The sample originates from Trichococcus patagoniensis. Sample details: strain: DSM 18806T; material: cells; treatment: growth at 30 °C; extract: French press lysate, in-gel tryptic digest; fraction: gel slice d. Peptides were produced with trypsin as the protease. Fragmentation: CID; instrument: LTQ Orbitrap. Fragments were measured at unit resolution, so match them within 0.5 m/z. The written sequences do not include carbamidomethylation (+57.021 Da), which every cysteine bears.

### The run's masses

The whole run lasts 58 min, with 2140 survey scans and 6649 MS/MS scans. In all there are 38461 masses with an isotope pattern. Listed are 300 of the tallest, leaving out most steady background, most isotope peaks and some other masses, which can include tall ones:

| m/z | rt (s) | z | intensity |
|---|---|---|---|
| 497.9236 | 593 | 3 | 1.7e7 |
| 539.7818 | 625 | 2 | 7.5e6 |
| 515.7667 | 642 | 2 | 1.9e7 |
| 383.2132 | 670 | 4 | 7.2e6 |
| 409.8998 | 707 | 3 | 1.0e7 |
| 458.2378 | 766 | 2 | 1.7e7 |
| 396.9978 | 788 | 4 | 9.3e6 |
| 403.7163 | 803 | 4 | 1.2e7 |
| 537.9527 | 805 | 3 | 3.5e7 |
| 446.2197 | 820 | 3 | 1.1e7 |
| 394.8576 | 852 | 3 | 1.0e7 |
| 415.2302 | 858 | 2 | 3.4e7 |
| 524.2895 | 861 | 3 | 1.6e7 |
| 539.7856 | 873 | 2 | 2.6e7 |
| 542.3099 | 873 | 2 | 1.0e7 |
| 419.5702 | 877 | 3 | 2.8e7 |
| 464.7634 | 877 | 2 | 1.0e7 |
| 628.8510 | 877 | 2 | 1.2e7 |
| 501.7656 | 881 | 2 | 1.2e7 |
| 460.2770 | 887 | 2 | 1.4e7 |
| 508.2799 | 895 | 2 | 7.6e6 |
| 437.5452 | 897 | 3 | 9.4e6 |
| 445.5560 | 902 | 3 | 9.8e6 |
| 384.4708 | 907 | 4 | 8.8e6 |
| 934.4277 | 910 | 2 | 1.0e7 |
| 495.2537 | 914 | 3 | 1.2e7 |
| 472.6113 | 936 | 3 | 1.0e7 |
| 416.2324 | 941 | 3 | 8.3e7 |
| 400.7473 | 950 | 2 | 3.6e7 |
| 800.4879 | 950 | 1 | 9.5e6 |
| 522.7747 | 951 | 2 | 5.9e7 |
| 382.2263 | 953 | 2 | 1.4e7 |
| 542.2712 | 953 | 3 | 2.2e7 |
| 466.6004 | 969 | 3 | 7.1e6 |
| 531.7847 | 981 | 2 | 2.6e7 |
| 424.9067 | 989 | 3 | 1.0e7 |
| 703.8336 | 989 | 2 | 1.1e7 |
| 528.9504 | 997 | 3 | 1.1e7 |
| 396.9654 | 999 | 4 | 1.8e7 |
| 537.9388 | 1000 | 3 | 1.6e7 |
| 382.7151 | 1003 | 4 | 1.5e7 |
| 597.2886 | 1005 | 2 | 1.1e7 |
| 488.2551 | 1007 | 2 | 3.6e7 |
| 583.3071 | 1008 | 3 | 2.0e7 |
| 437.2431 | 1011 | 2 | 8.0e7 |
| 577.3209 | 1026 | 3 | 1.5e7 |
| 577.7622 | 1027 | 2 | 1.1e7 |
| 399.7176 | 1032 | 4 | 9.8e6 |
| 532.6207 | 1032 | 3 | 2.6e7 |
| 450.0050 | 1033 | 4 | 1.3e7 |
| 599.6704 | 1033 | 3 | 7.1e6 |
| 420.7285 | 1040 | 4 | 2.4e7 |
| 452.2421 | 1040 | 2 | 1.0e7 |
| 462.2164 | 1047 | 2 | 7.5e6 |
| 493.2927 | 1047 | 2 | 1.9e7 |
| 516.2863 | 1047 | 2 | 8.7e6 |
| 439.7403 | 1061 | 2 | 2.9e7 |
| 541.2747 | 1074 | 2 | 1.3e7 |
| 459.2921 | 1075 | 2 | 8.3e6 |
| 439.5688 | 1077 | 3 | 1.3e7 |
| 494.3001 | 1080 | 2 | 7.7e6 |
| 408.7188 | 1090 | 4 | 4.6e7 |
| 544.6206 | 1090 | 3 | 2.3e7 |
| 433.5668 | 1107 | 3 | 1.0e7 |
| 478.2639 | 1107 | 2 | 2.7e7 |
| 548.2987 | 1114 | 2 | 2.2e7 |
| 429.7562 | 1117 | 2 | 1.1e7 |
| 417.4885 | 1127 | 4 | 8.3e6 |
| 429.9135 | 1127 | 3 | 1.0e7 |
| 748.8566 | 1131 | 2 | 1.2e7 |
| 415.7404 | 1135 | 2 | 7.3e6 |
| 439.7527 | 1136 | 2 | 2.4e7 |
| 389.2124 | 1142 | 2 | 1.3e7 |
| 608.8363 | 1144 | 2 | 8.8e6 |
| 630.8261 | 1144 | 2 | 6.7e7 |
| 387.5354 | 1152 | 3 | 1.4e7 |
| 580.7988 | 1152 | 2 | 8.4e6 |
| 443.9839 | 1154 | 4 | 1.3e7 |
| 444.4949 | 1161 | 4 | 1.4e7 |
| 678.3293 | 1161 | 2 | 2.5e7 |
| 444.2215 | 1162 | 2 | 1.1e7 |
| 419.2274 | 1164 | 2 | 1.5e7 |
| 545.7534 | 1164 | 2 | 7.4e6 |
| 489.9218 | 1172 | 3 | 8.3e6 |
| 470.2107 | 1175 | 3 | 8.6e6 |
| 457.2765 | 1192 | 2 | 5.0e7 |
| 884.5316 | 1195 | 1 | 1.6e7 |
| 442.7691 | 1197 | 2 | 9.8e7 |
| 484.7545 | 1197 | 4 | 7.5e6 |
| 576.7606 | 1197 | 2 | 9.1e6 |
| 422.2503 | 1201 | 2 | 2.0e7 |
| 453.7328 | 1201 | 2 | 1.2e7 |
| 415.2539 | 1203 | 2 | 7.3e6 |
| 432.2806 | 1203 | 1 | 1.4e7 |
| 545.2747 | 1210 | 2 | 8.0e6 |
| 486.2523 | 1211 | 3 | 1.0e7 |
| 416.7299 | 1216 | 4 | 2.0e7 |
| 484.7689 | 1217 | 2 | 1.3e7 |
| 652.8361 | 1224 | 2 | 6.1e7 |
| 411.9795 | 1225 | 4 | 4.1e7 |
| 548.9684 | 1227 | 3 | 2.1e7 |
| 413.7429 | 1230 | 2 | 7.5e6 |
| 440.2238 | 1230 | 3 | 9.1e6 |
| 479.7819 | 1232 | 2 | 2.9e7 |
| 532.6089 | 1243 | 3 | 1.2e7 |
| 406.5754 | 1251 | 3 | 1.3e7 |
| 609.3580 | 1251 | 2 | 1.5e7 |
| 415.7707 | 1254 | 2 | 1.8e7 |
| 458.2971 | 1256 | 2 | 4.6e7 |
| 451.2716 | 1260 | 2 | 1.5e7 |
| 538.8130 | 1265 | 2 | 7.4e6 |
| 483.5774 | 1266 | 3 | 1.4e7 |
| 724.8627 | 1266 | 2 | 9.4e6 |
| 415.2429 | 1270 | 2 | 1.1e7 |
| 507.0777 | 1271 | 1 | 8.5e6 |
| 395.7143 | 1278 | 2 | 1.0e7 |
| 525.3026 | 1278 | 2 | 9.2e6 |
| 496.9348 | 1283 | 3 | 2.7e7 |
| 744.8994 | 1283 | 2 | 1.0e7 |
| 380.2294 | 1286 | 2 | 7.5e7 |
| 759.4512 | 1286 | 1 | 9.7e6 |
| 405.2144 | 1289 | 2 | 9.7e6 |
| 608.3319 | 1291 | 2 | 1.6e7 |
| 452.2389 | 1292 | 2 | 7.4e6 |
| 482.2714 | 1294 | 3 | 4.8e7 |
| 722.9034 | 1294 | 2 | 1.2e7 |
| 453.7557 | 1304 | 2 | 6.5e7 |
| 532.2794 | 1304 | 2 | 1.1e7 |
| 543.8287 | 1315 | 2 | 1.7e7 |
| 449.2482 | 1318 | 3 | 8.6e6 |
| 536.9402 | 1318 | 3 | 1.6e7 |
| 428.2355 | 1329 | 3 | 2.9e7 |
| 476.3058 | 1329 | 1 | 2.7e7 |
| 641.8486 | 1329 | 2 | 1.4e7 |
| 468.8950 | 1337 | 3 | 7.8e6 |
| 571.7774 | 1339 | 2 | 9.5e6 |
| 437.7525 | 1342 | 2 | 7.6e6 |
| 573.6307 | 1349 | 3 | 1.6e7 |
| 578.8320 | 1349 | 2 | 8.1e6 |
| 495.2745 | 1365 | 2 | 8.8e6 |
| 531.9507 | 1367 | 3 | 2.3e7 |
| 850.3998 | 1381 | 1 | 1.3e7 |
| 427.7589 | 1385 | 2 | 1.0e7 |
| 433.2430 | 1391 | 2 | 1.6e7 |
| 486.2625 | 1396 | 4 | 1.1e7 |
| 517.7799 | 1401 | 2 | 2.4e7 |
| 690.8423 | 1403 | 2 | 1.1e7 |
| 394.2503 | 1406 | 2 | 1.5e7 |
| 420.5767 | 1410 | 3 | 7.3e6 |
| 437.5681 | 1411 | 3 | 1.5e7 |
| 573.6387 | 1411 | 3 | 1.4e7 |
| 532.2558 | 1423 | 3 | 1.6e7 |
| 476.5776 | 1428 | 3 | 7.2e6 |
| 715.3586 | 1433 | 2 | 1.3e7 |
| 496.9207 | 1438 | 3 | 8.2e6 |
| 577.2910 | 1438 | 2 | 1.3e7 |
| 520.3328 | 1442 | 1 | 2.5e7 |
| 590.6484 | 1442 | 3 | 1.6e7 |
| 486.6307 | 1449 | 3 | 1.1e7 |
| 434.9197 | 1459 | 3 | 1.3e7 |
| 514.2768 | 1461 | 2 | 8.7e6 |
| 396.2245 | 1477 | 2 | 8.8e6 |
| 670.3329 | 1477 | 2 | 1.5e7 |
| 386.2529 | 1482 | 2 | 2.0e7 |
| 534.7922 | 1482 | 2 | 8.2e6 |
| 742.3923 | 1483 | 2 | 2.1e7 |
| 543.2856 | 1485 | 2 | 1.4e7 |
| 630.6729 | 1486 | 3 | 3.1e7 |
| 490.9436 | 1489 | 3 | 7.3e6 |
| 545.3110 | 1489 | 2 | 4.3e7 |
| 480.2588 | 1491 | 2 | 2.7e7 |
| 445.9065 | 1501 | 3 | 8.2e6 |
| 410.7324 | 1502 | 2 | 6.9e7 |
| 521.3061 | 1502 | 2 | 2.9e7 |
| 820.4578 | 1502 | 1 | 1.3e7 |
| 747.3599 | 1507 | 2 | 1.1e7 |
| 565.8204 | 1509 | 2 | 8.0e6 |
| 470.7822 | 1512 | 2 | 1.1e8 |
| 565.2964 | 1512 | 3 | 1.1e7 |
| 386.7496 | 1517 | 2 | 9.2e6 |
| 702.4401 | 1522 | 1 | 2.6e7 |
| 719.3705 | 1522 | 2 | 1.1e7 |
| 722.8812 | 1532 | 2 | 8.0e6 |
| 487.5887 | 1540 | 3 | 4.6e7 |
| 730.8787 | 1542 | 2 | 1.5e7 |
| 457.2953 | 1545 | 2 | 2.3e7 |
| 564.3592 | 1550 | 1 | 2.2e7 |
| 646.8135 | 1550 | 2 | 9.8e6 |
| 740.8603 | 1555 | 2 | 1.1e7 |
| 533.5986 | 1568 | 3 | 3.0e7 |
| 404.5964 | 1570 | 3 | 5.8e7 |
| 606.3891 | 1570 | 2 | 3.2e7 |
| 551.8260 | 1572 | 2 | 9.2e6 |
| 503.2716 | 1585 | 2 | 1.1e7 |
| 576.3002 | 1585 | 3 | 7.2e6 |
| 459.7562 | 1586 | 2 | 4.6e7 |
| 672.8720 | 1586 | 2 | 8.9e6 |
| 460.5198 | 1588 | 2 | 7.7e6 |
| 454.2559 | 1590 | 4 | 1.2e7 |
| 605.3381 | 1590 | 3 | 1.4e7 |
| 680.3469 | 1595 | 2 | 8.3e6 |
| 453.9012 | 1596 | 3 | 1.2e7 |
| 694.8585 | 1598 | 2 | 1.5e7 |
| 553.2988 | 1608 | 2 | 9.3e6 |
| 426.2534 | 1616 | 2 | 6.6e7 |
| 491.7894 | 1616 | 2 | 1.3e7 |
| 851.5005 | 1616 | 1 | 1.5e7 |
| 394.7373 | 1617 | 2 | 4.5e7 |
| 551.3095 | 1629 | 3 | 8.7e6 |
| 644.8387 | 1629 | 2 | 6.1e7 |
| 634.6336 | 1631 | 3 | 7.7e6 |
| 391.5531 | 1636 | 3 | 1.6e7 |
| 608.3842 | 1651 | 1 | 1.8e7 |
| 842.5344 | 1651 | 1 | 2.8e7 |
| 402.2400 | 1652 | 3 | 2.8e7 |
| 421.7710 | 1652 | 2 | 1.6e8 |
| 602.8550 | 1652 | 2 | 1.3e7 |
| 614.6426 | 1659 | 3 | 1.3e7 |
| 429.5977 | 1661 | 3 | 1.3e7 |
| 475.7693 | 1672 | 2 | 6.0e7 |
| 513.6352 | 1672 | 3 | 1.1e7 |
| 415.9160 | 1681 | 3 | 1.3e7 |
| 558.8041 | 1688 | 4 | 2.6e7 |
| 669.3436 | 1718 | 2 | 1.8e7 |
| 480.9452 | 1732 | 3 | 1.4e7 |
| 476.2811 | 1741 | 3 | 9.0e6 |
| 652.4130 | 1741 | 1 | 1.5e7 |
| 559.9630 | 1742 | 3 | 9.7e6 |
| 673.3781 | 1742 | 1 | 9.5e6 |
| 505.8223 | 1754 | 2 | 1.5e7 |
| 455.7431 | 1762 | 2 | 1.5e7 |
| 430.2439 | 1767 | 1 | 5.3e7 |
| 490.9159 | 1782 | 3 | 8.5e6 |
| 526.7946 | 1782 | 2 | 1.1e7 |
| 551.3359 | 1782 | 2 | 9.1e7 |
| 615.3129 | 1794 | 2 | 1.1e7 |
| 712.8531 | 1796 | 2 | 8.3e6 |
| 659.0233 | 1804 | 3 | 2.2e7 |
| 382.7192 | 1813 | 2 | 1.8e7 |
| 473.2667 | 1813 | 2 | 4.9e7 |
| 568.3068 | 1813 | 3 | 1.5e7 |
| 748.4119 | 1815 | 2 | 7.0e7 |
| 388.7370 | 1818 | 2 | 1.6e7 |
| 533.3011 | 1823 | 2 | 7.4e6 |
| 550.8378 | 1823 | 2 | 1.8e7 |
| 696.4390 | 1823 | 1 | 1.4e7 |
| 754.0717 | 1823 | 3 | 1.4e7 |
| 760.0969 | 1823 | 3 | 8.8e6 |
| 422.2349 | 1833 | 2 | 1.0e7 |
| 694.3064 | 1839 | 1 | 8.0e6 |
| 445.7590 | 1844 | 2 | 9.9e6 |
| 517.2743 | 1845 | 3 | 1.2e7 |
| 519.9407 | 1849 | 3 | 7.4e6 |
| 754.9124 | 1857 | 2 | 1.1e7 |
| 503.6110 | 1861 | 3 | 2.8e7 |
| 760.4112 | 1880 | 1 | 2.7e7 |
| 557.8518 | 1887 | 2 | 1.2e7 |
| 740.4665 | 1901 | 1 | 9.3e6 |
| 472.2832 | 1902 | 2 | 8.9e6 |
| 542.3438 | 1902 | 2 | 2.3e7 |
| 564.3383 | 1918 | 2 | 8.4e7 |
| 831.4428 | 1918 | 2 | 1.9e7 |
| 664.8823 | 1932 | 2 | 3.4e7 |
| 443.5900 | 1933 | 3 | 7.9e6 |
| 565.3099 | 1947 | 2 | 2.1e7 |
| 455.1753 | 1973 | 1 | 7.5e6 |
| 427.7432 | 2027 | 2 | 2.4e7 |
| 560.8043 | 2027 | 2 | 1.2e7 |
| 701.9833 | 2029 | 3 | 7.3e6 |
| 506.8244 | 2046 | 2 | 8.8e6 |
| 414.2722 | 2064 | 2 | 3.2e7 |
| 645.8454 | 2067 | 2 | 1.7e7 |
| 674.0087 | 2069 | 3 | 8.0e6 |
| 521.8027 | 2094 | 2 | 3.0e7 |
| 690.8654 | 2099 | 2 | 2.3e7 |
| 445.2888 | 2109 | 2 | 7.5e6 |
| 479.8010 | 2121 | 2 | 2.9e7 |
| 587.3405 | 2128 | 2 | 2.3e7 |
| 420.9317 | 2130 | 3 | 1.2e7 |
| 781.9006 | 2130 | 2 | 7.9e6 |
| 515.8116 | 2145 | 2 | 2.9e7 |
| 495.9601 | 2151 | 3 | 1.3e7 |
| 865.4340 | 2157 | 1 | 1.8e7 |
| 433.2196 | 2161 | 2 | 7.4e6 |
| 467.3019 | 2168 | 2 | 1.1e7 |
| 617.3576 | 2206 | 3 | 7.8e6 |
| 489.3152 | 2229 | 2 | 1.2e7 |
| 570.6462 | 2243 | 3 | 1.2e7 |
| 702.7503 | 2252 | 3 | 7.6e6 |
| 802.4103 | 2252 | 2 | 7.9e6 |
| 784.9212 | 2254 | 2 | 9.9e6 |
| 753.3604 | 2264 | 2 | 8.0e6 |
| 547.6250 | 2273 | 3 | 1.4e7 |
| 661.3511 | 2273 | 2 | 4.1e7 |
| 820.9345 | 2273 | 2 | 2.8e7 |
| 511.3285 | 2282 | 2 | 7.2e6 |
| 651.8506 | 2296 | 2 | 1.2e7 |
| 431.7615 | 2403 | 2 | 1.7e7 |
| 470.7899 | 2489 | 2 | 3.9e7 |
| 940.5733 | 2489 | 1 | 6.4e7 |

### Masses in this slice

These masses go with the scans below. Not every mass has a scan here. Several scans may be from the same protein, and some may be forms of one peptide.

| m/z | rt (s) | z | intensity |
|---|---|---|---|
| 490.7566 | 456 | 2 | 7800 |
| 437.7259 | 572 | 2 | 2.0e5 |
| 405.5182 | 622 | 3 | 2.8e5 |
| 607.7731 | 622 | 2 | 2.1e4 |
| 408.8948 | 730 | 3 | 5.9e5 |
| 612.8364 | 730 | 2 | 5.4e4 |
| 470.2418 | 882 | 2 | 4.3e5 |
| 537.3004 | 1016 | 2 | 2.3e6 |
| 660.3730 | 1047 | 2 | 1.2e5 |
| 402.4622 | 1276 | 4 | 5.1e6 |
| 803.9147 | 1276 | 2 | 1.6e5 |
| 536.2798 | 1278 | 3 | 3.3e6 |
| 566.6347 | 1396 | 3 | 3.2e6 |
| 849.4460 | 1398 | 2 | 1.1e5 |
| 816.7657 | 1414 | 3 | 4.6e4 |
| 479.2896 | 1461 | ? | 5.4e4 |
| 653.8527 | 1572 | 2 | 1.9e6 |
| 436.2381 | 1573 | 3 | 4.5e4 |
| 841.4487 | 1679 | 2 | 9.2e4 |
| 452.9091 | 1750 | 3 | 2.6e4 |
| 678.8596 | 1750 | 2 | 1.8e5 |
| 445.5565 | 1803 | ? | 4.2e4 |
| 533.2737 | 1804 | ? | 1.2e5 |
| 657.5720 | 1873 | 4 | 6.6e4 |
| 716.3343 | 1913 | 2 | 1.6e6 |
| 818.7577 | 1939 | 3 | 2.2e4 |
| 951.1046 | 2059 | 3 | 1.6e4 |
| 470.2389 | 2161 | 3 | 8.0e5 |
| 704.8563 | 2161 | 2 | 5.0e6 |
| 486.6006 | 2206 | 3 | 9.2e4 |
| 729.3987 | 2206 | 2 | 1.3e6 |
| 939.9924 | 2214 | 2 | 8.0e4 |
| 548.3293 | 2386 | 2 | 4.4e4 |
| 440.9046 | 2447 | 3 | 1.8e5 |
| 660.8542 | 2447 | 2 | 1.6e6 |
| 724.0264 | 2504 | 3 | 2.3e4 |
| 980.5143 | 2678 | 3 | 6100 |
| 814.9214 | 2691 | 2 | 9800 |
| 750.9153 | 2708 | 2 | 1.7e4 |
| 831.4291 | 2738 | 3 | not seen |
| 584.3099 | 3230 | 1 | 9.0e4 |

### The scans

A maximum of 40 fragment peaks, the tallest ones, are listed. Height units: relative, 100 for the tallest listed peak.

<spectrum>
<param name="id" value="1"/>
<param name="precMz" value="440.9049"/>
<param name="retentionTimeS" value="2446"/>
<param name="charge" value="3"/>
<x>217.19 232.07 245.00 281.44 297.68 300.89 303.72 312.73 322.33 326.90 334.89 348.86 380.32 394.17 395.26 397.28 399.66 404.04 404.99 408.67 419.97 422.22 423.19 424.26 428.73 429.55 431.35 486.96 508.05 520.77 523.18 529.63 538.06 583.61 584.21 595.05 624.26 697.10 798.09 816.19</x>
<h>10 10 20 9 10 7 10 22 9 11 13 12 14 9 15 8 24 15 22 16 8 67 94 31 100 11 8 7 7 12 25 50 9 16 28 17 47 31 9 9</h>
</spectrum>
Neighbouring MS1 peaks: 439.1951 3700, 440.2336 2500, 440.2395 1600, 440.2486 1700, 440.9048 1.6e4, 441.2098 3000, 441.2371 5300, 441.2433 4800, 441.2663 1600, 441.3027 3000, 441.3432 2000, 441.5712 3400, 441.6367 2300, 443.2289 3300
Assignments:
y4 523.18
y5 624.26
y5²⁺ 312.73
b2 245.00
b5 584.21
b7²⁺ 399.66
y5-H2O²⁺ 303.72
y7-H2O²⁺ 408.67
Interpretation: IMELPITSNFR - confident

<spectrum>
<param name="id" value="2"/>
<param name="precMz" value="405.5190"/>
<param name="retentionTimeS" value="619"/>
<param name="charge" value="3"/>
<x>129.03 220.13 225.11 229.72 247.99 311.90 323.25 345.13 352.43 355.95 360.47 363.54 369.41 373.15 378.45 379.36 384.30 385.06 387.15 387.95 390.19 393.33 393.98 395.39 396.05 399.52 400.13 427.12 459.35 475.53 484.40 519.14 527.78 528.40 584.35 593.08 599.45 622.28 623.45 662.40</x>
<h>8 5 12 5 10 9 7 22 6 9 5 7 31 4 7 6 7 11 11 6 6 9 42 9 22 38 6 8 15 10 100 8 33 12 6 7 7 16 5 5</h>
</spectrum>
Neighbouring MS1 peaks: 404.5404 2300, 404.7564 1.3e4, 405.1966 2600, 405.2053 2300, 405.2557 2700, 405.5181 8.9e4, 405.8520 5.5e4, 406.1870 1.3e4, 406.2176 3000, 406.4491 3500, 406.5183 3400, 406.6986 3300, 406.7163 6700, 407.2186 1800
Assignments:
y3 345.13
y4 459.35
y5 622.28
y5²⁺ 311.90
y8²⁺ 484.40
y9²⁺ 527.78
b2 247.99
b5 593.08
a2 220.13
precursor-H2O³⁺ 399.52
y5 isotope 623.45
Interpretation: CSCGKYNGIR - confident

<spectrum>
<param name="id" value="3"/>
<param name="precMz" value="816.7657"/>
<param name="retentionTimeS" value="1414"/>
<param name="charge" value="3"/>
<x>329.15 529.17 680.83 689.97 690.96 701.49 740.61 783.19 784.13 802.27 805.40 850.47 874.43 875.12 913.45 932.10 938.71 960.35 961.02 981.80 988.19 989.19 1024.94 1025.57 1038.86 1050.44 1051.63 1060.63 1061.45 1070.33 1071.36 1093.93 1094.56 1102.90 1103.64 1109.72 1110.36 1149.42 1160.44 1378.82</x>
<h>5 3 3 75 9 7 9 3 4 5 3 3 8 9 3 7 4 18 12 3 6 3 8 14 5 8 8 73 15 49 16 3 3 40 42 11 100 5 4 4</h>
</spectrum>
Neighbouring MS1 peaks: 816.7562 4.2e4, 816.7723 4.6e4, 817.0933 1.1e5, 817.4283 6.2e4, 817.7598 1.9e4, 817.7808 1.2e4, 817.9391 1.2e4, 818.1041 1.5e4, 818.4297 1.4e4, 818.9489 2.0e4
Assignments:
y10 1070.33
y16²⁺ 874.43
y17²⁺ 932.10
y18²⁺ 960.35
y19²⁺ 1024.94
y20²⁺ 1060.63
y21²⁺ 1110.36
y21³⁺ 740.61
y22³⁺ 783.19
b3 329.15
b5 529.17
b9 913.45
b10 1050.44
b13 1378.82
b13²⁺ 689.97
b18²⁺ 938.71
b19²⁺ 981.80
b20²⁺ 1038.86
b21²⁺ 1102.90
y20-H2O²⁺ 1051.63
b13-H2O²⁺ 680.83
b21-H2O²⁺ 1093.93
y10 isotope 1071.36
Interpretation: TKVAEGDIVHRGDPLTEGSIEPK - confident

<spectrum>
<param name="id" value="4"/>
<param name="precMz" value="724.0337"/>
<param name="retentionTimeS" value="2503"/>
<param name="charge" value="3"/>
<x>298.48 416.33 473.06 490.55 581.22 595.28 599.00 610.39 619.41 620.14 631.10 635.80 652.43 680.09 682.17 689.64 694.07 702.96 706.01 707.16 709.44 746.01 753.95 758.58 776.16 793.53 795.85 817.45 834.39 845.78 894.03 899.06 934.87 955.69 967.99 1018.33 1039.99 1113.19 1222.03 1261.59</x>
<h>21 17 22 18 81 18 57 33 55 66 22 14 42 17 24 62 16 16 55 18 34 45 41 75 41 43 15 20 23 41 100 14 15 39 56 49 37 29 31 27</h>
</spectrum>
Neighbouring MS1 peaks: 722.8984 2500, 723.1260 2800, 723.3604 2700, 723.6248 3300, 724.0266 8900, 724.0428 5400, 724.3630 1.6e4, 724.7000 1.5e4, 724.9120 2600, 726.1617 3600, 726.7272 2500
Assignments:
y5 581.22
y7 793.53
y14²⁺ 776.16
y17²⁺ 955.69
b5 620.14
b9 1018.33
b12²⁺ 689.64
b13²⁺ 746.01
b14²⁺ 795.85
b4-H2O 473.06
b17-H2O²⁺ 967.99
y6 or b12-H2O²⁺ 680.09
Interpretation: IM(+15.99)TEEPDADIFVLVPEHAK - fairly confident

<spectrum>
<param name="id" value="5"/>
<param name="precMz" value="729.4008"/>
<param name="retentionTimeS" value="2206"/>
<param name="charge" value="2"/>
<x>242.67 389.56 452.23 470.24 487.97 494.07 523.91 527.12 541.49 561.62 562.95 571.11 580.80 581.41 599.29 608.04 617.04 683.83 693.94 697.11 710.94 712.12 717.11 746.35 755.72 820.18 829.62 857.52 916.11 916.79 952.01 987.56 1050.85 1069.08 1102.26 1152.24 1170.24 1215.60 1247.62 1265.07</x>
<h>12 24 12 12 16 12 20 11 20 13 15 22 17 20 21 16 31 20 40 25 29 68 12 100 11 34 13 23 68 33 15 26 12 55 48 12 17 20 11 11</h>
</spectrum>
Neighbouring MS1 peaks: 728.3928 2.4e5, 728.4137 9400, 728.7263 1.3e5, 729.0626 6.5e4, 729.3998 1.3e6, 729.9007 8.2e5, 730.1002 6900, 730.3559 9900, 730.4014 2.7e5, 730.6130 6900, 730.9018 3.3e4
Assignments:
y4 487.97
y5 617.04
y6 746.35
y8 916.11
y9²⁺ 494.07
y10 1102.26
y11 1215.60
y11²⁺ 608.04
b2 242.67
b7 712.12
b10 1069.08
b11 1170.24
b5-H2O 523.91
b11-H2O 1152.24
Interpretation: EIIDAGIEEVTIR - confident

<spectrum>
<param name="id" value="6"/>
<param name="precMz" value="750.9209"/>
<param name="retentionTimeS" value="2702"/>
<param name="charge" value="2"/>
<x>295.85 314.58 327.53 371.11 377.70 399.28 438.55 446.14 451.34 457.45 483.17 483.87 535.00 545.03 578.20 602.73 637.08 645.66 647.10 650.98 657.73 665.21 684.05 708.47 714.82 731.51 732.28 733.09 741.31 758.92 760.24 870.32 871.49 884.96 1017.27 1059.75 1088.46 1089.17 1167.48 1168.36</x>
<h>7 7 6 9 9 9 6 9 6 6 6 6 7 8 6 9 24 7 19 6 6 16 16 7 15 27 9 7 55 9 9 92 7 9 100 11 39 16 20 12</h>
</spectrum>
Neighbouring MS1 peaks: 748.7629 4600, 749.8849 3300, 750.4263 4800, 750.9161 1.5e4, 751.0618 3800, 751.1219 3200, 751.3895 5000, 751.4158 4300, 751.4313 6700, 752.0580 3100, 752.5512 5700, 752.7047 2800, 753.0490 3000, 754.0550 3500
Assignments:
y7²⁺ 371.11
y8 870.32
y9 1017.27
y10 1088.46
y12²⁺ 665.21
b5 483.17
b11 1167.48
y5 or y10²⁺ 545.03
y8 isotope 871.49
b11 isotope 1168.36
Interpretation: LGIQAFEPVLVEGK with an M+1 precursor - tentative; or LGIQ(+0.98)AFEPVLVEGK - doubtful

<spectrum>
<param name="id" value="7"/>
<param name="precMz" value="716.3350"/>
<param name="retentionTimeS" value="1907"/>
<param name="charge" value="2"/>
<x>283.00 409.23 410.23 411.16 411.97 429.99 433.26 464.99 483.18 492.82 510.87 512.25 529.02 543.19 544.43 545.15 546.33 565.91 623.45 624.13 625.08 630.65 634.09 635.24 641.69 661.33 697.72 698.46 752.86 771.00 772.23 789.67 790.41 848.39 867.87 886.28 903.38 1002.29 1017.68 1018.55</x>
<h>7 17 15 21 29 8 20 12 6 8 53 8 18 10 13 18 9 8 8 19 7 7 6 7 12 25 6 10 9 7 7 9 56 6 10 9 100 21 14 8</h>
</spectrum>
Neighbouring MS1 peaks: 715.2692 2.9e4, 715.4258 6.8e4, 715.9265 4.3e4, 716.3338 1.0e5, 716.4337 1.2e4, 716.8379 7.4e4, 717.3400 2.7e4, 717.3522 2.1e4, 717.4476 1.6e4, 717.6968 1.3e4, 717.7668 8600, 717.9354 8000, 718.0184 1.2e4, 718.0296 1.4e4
Assignments:
y3 433.26
y5 661.33
y6 790.41
y7 903.38
y8 1002.29
y10²⁺ 623.45
b4 429.99
b5 529.02
b8 886.28
y6-H2O 772.23
b3-H2O 283.00
b4-H2O 411.97
b5-NH3 512.25
b6-H2O 624.13
b6-H2O isotope 625.08
Interpretation: EGNEVIEDLEER - confident

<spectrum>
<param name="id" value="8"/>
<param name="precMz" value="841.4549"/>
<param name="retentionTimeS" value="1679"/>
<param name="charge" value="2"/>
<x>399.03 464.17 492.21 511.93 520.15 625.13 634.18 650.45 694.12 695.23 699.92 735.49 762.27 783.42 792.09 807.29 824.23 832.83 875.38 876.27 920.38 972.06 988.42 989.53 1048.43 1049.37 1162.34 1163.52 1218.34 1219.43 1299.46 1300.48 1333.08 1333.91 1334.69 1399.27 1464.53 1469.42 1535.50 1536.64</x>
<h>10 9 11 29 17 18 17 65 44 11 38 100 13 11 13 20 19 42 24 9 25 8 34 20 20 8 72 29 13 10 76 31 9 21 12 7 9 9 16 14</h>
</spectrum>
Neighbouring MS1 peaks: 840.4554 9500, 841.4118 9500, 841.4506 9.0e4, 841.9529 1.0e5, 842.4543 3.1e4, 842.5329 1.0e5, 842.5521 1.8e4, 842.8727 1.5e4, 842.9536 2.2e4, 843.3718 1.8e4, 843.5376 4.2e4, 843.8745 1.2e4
Assignments:
y4 464.17
y6 694.12
y7 807.29
y8 920.38
y9 1048.43
y10 1162.34
y11 1299.46
y11²⁺ 650.45
y12²⁺ 699.92
y13²⁺ 735.49
y14²⁺ 792.09
b5 520.15
b6 634.18
b7 762.27
b8 875.38
b9 988.42
b13 1464.53
b14 1535.50
a5 492.21
precursor-H2O²⁺ 832.83
y6 isotope 695.23
b8 isotope 876.27
b9 isotope 989.53
y9 isotope 1049.37
y10 isotope 1163.52
y11 isotope 1300.48
b14 isotope 1536.64
Interpretation: VLAVHNQLITEDMAK - confident

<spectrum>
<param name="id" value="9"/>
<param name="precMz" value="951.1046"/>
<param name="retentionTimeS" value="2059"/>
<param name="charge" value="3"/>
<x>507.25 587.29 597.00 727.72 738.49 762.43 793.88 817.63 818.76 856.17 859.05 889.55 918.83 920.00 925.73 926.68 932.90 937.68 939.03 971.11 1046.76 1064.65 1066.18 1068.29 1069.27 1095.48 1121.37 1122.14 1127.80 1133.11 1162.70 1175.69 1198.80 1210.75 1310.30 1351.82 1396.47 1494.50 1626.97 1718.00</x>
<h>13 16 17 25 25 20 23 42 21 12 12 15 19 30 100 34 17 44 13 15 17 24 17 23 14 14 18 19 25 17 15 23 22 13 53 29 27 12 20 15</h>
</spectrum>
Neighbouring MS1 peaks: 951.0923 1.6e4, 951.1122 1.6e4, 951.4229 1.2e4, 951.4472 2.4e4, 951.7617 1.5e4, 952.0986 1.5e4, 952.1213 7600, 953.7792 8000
Assignments:
y15²⁺ 793.88
y21²⁺ 1133.11
b6 587.29
b19²⁺ 971.11
b25²⁺ 1310.30
b23-H2O²⁺ 1162.70
Interpretation: AVEAESESVYSITDTAETGSNLSDYRG - tentative

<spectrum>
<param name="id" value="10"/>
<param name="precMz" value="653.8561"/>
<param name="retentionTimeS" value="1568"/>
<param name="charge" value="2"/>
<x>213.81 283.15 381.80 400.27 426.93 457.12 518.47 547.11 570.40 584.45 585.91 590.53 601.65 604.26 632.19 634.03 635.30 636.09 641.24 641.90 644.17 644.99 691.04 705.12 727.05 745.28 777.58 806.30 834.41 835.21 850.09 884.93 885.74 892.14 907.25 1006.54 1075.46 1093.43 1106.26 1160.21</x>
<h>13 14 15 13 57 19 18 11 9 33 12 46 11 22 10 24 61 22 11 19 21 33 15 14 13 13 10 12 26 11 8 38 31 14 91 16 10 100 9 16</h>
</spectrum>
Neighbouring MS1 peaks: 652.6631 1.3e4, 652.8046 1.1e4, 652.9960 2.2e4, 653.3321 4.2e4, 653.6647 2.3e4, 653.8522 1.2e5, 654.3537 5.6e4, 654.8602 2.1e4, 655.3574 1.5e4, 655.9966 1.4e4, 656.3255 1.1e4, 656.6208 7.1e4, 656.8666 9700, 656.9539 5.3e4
Assignments:
y5 457.12
y6 604.26
y7 705.12
y8 806.30
y10 1006.54
y11 1093.43
y11²⁺ 547.11
b2 213.81
b8 850.09
b12 1160.21
y11-H2O 1075.46
b3-H2O 283.15
y4 or b4 400.27
y9 or b9 907.25
precursor-H2O²⁺ 644.99
Interpretation: NVSVTTTFGPGVK - confident

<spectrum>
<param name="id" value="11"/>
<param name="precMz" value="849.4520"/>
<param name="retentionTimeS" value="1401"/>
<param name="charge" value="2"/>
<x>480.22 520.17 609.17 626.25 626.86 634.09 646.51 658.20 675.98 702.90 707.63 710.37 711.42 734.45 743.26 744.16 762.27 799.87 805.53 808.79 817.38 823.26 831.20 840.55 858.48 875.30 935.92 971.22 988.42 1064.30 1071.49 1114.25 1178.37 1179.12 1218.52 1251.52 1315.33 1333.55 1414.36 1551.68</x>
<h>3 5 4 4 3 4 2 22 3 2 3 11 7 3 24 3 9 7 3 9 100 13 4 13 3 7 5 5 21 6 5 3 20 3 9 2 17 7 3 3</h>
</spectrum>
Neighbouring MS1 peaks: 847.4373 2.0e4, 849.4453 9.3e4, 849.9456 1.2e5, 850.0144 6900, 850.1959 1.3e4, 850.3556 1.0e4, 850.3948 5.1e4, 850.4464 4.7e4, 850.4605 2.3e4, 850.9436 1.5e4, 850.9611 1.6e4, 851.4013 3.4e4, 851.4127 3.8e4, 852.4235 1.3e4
Relative to scan 8, this peptide measures about 15.99 Da heavier. The peaks in common include scan 8's b5, b6, b7, b8 and b9. Shifted by that mass: that scan's b14 to 1551.68, y4 to 480.22, y7 to 823.26, y9 to 1064.30, y10 to 1178.37.
Assignments:
y4 480.22
y5 609.17
y7 823.26
y9 1064.30
y10 1178.37
y11 1315.33
y11²⁺ 658.20
y12²⁺ 707.63
y13²⁺ 743.26
y14²⁺ 799.87
b5 520.17
b6 634.09
b7 762.27
b8 875.30
b9 988.42
b11 1218.52
b12 1333.55
b14 1551.68
b8-NH3 858.48
b10-H2O 1071.49
precursor-H2O²⁺ 840.55
Interpretation: VLAVHNQLITEDM(+15.99)AK - confident

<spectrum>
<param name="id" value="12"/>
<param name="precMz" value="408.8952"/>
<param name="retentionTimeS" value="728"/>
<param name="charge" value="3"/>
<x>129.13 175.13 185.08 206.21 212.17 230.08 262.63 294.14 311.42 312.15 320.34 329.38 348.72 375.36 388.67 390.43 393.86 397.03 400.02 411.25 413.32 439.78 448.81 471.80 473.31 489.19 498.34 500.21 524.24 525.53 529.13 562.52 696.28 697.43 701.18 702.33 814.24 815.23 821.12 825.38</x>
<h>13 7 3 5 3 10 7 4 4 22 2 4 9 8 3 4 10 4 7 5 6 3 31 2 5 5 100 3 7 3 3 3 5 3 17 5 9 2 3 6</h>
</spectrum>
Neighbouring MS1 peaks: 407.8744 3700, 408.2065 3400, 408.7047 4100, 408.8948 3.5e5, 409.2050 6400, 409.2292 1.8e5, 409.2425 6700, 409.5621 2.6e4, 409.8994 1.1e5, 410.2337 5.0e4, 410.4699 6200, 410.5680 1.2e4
Relative to scan 3, the neutral mass is about 1223.61 Da lighter. Shared peaks include that scan's b5. Shifted by that mass, divided by the ion's charge: scan 3's y17²⁺ to 320.34 (y5²⁺ here), y18²⁺ to 348.72 (y6²⁺ here), y19²⁺ to 413.32 (y7²⁺ here), y20²⁺ to 448.81 (y8²⁺ here), y21²⁺ to 498.34 (y9²⁺ here).
Assignments:
y1 175.13
y2 312.15
y3 411.25
y4 524.24
y5²⁺ 320.34
y6 696.28
y6²⁺ 348.72
y7 825.38
y7²⁺ 413.32
y8²⁺ 448.81
y9²⁺ 498.34
y10²⁺ 562.52
b2 230.08
b5 529.13
b7 701.18
b8 814.24
b2-H2O 212.17
y6 isotope 697.43
b7 isotope 702.33
b8 isotope 815.23
Interpretation: TKVAEGDIVHR - confident

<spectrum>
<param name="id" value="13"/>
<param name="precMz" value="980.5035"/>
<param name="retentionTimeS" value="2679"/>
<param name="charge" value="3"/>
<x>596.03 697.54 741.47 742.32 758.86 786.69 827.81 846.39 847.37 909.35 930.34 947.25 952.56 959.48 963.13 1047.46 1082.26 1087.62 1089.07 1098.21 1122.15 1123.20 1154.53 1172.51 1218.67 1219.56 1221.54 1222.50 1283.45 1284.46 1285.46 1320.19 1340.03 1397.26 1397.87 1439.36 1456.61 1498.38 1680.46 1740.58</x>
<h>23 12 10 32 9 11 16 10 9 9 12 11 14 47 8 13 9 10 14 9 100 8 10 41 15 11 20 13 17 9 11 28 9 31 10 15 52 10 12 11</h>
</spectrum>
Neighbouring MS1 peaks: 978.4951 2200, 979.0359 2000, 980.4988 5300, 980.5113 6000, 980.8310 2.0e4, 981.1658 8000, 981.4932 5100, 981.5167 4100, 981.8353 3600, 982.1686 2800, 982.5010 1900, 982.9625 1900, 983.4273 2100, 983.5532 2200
Assignments:
y7 846.39
y8 959.48
y10 1285.46
y12 1456.61
y19²⁺ 1122.15
y20²⁺ 1172.51
y23²⁺ 1320.19
b6 596.03
b14²⁺ 742.32
b16²⁺ 827.81
b17²⁺ 909.35
b19²⁺ 1047.46
b20²⁺ 1098.21
b21²⁺ 1154.53
b23²⁺ 1283.45
b24²⁺ 1340.03
b25²⁺ 1397.26
b20-H2O²⁺ 1089.07
Interpretation: DGKPVVTPSQDM(+15.99)VLGNYYLTLEEINK - confident

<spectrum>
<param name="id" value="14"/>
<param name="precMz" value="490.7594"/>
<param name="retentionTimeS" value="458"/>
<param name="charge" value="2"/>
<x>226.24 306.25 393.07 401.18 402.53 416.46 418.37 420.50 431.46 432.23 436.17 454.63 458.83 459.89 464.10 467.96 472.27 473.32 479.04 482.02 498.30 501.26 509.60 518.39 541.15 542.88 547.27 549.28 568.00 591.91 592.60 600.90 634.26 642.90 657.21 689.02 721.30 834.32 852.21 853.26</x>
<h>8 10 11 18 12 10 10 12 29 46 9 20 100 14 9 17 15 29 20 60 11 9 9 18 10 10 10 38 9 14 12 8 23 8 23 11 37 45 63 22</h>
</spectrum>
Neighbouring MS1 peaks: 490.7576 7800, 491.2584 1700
Assignments:
y4 432.23
y5 547.27
y8 852.21
b5 549.28
b7 721.30
b8 834.32
precursor-H2O²⁺ 482.02
y8 isotope 853.26
Interpretation: KGM(+15.99)TDTALK - confident

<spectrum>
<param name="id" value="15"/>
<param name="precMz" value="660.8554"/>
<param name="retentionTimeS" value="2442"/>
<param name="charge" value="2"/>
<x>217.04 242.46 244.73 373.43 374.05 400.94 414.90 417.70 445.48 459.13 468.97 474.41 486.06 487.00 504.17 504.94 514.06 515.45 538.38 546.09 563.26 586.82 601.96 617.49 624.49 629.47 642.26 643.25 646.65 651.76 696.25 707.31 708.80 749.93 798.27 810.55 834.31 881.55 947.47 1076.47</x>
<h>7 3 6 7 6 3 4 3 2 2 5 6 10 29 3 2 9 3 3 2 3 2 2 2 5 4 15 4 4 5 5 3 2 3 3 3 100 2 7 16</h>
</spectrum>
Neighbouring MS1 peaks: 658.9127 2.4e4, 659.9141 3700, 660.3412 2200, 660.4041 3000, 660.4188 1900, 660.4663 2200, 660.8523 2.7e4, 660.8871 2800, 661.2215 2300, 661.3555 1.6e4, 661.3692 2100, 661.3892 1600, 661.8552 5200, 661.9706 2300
Assignments:
y7 834.31
y7²⁺ 417.70
y8 947.47
y9 1076.47
b3 374.05
b4 487.00
b7 798.27
a2 217.04
a4 459.13
precursor-H2O²⁺ 651.76
Interpretation: IMELPITSNFR - confident

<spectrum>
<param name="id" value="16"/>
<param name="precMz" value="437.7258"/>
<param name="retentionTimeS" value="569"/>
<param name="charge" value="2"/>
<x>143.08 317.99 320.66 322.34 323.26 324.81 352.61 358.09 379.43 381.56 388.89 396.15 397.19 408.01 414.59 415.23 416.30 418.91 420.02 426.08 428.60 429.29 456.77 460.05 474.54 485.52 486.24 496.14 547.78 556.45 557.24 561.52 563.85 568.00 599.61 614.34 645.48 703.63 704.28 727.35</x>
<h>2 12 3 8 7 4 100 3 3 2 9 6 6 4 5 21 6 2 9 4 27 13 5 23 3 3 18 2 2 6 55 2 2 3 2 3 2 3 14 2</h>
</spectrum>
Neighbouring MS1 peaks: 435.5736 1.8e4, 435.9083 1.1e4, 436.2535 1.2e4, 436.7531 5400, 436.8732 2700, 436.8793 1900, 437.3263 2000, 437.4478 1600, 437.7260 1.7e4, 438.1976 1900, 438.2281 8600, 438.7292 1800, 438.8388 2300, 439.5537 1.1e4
Assignments:
y4 415.23
y5 486.24
y6 557.24
y7 704.28
y7²⁺ 352.61
b4 388.89
b5 460.05
a2 143.08
b3 or y3 317.99
precursor-H2O²⁺ 428.60
y4 isotope 416.30
Interpretation: GLM(+15.99)AAPNGK - confident

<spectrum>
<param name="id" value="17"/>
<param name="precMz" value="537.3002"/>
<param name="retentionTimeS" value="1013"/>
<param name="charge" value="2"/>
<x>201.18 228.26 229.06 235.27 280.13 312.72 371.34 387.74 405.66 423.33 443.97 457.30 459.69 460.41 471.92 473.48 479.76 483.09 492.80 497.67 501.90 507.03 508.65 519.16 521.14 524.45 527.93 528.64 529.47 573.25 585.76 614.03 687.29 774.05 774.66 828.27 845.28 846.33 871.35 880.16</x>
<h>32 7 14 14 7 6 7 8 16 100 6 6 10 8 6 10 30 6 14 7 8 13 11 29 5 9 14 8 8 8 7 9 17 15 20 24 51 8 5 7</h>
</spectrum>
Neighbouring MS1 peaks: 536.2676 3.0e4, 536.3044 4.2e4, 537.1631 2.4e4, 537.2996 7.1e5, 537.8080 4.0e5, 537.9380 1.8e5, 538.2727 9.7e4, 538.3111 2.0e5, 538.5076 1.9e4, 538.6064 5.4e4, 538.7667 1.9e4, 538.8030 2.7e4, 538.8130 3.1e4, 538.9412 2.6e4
Assignments:
y4 460.41
y5 573.25
y6 687.29
y7²⁺ 387.74
y8 845.28
y8²⁺ 423.33
y9²⁺ 479.76
b2 229.06
b6 614.03
b5-H2O 483.09
a2 201.18
y8-NH3 or a8 828.27
y8 isotope 846.33
Interpretation: DIASNIKNAK - confident

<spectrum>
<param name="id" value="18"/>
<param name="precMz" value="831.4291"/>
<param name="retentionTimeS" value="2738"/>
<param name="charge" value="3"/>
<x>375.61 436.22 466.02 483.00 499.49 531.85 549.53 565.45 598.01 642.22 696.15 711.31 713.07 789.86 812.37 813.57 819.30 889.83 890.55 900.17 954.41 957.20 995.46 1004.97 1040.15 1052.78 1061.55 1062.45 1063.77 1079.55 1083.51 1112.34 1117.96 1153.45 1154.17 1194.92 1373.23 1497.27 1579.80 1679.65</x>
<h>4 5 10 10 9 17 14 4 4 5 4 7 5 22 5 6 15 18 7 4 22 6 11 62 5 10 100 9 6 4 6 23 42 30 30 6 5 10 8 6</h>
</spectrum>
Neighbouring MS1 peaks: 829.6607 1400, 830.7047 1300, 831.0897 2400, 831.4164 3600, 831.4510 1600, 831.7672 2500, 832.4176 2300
Assignments:
y7²⁺ 375.61
y11²⁺ 598.01
y15²⁺ 789.86
y16 1679.65
y17²⁺ 889.83
y18²⁺ 954.41
y19²⁺ 1004.97
y20²⁺ 1061.55
y21²⁺ 1117.96
y22²⁺ 1153.45
b5 483.00
b8 812.37
y20-H2O²⁺ 1052.78
Interpretation: GQAIITEVTGEVVSIDESASDRSK with an M+1 precursor - fairly confident

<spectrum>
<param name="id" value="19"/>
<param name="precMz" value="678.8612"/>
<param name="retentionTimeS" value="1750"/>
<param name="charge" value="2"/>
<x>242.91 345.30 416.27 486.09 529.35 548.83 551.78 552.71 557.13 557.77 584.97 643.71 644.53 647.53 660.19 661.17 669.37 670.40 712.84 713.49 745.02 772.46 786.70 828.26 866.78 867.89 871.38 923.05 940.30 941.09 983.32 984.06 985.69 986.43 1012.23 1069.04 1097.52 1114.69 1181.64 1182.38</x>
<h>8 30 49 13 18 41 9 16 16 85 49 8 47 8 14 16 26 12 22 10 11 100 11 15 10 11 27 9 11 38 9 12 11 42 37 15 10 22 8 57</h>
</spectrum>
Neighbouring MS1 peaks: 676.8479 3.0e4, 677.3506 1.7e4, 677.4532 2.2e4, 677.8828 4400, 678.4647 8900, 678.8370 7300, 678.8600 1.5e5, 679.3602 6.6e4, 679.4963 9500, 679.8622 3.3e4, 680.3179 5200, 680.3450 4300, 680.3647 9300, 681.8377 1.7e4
Assignments:
y3 345.30
y4 416.27
y5 529.35
y6 644.53
y7 772.46
y8 871.38
y9 986.43
y10 1114.69
y10²⁺ 557.77
b2 242.91
b4 486.09
b5 584.97
b7 828.26
b9 1012.23
b11 1182.38
y10-NH3 1097.52
y10-H2O²⁺ 548.83
a5 557.13
Interpretation: LEQDVQDIAGLR - confident

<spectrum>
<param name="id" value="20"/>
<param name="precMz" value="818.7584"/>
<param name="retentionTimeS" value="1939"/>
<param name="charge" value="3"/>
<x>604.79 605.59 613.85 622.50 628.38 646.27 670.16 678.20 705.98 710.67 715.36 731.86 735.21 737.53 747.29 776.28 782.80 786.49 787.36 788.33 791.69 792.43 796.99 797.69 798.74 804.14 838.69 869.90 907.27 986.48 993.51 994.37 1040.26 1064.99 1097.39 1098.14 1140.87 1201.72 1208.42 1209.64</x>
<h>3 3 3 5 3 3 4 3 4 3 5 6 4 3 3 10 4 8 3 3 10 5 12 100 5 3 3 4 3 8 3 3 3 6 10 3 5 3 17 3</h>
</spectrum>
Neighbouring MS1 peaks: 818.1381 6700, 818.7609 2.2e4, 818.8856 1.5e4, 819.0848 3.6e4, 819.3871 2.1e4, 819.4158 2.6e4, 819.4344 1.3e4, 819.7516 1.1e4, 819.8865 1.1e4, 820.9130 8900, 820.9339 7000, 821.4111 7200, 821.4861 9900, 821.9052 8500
Assignments:
y5 628.38
y6 715.36
y7 786.49
y9 986.48
y19²⁺ 1097.39
b8 993.51
y7 isotope 787.36
Interpretation: M(+15.99)IDVNKFESM(+15.99)QISLASPDKIR - confident

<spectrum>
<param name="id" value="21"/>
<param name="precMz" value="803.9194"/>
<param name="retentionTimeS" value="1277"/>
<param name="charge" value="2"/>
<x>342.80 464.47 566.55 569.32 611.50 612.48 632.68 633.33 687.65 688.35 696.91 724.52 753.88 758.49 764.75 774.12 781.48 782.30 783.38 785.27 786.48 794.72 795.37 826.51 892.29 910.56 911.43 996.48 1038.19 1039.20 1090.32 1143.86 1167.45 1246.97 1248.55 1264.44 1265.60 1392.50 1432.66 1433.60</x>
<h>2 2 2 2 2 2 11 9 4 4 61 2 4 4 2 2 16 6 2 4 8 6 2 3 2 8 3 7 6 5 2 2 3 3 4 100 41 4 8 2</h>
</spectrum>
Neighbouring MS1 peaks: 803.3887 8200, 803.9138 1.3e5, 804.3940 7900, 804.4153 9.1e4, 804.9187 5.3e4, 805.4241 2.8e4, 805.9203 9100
Assignments:
y6 781.48
y9 1167.45
y10 1264.44
y10²⁺ 632.68
y11 1392.50
y11²⁺ 696.91
b5 569.32
b7 826.51
b9 996.48
b12 1432.66
y7-H2O 892.29
y6 isotope 782.30
y10 isotope 1265.60
b12 isotope 1433.60
Interpretation: TLKPEKEGLFCER - confident

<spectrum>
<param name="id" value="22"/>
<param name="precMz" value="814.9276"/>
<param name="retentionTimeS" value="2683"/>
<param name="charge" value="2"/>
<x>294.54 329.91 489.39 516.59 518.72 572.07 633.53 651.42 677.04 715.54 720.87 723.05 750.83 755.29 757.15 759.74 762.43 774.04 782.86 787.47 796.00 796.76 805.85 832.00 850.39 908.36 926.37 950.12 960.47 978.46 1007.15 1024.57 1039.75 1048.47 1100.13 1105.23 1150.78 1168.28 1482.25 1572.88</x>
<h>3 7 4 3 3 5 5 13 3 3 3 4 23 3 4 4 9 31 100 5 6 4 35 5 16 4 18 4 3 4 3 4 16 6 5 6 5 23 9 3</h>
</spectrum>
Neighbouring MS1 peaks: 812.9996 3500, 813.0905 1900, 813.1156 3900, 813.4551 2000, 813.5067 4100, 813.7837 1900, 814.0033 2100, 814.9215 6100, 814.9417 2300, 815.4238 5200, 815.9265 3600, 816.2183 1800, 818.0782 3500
Assignments:
y5 651.42
y7 926.37
y8 1039.75
y9 1168.28
y11²⁺ 677.04
y12²⁺ 750.83
b7 850.39
b8 978.46
y6-NH3 762.43
y9-H2O 1150.78
b3-H2O 329.91
b5-H2O 572.07
b8-H2O 960.47
precursor-H2O²⁺ 805.85
Interpretation: EM(+15.99)AIELFKPFLM(+15.99)K - confident

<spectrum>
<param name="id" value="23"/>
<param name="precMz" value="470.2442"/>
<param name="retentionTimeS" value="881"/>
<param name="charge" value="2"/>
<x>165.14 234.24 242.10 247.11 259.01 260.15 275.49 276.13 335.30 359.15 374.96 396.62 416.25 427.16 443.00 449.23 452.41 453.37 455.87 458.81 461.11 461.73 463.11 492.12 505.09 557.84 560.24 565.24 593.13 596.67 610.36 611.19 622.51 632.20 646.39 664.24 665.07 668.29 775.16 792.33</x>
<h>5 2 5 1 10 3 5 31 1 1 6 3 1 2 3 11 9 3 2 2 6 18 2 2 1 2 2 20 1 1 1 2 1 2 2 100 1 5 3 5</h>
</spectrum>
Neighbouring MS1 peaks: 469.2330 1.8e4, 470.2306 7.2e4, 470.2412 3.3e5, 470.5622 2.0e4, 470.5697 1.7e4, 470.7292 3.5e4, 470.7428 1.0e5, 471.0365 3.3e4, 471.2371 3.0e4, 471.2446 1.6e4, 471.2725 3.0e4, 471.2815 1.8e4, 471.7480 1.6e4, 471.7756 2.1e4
Assignments:
y5 565.24
y6 664.24
y7 792.33
y7²⁺ 396.62
b2 276.13
y6-H2O 646.39
b2-NH3 259.01
precursor-H2O²⁺ 461.11
y6 isotope 665.07
Interpretation: FQVTETSK - confident

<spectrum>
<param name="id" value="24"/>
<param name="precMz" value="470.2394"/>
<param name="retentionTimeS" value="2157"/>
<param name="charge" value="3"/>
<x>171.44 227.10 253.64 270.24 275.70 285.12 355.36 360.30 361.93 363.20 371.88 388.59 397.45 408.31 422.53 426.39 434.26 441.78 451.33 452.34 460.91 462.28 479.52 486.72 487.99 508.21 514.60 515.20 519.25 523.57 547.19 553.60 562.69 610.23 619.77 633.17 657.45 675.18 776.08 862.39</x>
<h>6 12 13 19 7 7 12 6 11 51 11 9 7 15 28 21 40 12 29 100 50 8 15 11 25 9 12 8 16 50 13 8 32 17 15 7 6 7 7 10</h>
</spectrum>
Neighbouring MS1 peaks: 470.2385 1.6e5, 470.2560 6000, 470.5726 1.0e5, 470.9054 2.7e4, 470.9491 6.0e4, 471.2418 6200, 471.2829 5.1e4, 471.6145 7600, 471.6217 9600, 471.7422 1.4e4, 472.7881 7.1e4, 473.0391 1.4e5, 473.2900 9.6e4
Assignments:
y3 363.20
y4 434.26
y5 547.19
y6 675.18
y7²⁺ 388.59
y8²⁺ 462.28
y9²⁺ 519.25
y10²⁺ 562.69
y11²⁺ 619.77
b3 285.12
b6 633.17
b8 862.39
b10²⁺ 523.57
b9-H2O²⁺ 479.52
Interpretation: GNISNFTQLAGMR - confident

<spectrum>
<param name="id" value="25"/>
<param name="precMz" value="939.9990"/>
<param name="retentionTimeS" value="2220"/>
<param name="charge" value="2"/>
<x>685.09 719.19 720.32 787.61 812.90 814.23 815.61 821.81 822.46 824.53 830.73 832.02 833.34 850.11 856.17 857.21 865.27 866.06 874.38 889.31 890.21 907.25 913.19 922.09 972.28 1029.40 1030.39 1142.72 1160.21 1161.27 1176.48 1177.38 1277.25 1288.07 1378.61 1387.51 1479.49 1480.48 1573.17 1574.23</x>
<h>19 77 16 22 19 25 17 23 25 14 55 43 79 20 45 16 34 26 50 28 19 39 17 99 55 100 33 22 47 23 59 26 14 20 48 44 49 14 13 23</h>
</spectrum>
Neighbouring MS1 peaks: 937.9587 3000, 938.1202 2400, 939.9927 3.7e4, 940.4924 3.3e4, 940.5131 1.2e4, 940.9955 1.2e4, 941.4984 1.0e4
Against scan 10, this peptide measures about 572.29 Da heavier. The peaks in common include that scan's b8 and b12. Moved by the same mass: scan 10's y5 to 1029.40 (y11 here), y6 to 1176.48 (y12 here), y7 to 1277.25 (y13 here), y8 to 1378.61 (y14 here).
Assignments:
y7 719.19
y10 972.28
y11 1029.40
y12 1176.48
y13 1277.25
y14 1378.61
y15 1479.49
b8 850.11
b9 907.25
b12 1160.21
b14 1387.51
b17²⁺ 830.73
b18²⁺ 874.38
b7-H2O 685.09
b9-H2O 889.31
y17²⁺ or b8-NH3 833.34
y7 isotope 720.32
y11 isotope 1030.39
b12 isotope 1161.27
y12 isotope 1177.38
y15 isotope 1480.48
Interpretation: NVSVTTTFGPGVKVDASSL - confident

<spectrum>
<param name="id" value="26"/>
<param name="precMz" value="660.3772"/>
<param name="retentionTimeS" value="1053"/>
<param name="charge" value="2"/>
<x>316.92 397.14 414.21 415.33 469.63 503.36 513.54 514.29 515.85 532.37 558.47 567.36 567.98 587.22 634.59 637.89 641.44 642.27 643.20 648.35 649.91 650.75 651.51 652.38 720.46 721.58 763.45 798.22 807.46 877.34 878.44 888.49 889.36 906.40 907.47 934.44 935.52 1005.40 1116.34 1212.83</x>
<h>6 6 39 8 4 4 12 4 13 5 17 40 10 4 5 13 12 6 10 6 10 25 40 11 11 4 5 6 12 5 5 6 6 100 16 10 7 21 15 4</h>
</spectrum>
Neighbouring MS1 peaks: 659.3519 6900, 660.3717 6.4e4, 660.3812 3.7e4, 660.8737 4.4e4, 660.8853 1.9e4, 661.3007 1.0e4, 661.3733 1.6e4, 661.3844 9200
Assignments:
y4 414.21
y5 513.54
y7 763.45
y8 877.34
y9 934.44
y10 1005.40
y10²⁺ 503.36
y11²⁺ 567.36
b8 807.46
b9 906.40
b12²⁺ 587.22
y4-NH3 397.14
b9-H2O 888.49
b9-NH3 889.36
precursor-H2O²⁺ 651.51
y4 isotope 415.33
b9 isotope 907.47
y9 isotope 935.52
Interpretation: ADKAGNIHVPIGK - confident

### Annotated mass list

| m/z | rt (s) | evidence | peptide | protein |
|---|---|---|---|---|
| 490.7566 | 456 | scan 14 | KGM(+15.99)TDTALK | rpoC |
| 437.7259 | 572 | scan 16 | GLM(+15.99)AAPNGK | rpoC |
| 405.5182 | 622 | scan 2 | CSCGKYNGIR | rpoC |
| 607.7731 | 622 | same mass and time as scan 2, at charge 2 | CSCGKYNGIR | rpoC |
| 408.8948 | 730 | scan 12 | TKVAEGDIVHR | rpoC |
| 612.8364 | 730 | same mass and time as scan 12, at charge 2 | TKVAEGDIVHR | rpoC |
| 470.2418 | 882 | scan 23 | FQVTETSK | rpoC |
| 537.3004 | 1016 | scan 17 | DIASNIKNAK | rpoC |
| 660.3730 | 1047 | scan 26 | ADKAGNIHVPIGK | rplA |
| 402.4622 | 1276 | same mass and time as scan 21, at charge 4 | TLKPEKEGLFCER | rpoC |
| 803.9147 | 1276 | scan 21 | TLKPEKEGLFCER | rpoC |
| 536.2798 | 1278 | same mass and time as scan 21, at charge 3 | TLKPEKEGLFCER | rpoC |
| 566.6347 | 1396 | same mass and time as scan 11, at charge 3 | VLAVHNQLITEDM(+15.99)AK | rpoC |
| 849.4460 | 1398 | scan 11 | VLAVHNQLITEDM(+15.99)AK | rpoC |
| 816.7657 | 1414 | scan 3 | TKVAEGDIVHRGDPLTEGSIEPK | rpoC |
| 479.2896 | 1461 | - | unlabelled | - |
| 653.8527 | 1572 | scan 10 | NVSVTTTFGPGVK | rplA |
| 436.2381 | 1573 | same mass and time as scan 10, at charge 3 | NVSVTTTFGPGVK | rplA |
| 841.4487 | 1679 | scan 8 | VLAVHNQLITEDMAK | rpoC |
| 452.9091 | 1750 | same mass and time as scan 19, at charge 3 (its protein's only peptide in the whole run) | LEQDVQDIAGLR | Putative GTP pyrophosphokinase (A0A2T5IQZ2) (rests on one peptide) |
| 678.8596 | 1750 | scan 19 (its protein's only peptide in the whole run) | LEQDVQDIAGLR | Putative GTP pyrophosphokinase (A0A2T5IQZ2) (rests on one peptide) |
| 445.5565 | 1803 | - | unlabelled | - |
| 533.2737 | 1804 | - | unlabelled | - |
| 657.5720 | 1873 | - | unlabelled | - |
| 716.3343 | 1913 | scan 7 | EGNEVIEDLEER | rpoC |
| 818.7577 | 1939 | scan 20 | M(+15.99)IDVNKFESM(+15.99)QISLASPDKIR | rpoC |
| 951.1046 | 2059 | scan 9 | AVEAESESVYSITDTAETGSNLSDYRG (uncertain) | rpoC, if the peptide is right |
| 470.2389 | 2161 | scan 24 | GNISNFTQLAGMR | rpoC |
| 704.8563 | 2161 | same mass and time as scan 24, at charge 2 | GNISNFTQLAGMR | rpoC |
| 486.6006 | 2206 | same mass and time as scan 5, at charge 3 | EIIDAGIEEVTIR | rpoC |
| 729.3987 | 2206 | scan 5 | EIIDAGIEEVTIR | rpoC |
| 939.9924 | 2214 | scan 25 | NVSVTTTFGPGVKVDASSL | rplA |
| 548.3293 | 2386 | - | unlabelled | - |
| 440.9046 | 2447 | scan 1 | IMELPITSNFR | rpoC |
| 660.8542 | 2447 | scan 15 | IMELPITSNFR | rpoC |
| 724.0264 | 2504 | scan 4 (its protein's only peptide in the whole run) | IM(+15.99)TEEPDADIFVLVPEHAK | DNA helicase/exodeoxyribonuclease V subunit B (A0A2T5IL00) (rests on one peptide) |
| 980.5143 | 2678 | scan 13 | DGKPVVTPSQDM(+15.99)VLGNYYLTLEEINK | rpoC |
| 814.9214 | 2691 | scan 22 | EM(+15.99)AIELFKPFLM(+15.99)K | rpoC |
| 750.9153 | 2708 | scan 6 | LGIQAFEPVLVEGK with an M+1 precursor (uncertain) | rpoC, if the peptide is right |
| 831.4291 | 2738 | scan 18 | GQAIITEVTGEVVSIDESASDRSK with an M+1 precursor | rpoC |
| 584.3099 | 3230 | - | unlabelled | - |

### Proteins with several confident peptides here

- Scans 1, 2, 3, 5, 7, 8, 11, 12, 13, 14, 15, 16, 17, 18, 20, 21, 22, 23 and 24: 17 peptides of DNA-directed RNA polymerase subunit beta' (rpoC, A0A2T5IJC0). These scans cover residues 1-21, 38-50, 60-69, 360-372, 378-387, 484-509, 631-638, 736-768, 785-793, 831-842, 860-887, 967-990 and 1011-1033 of its 1214 residues. Scans 6 and 9 may belong here too.
- Scans 10, 25 and 26: 3 peptides of Large ribosomal subunit protein uL1 (rplA, A0A2T5IJB3). These scans cover residues 165-177 and 211-229 of its 229 residues.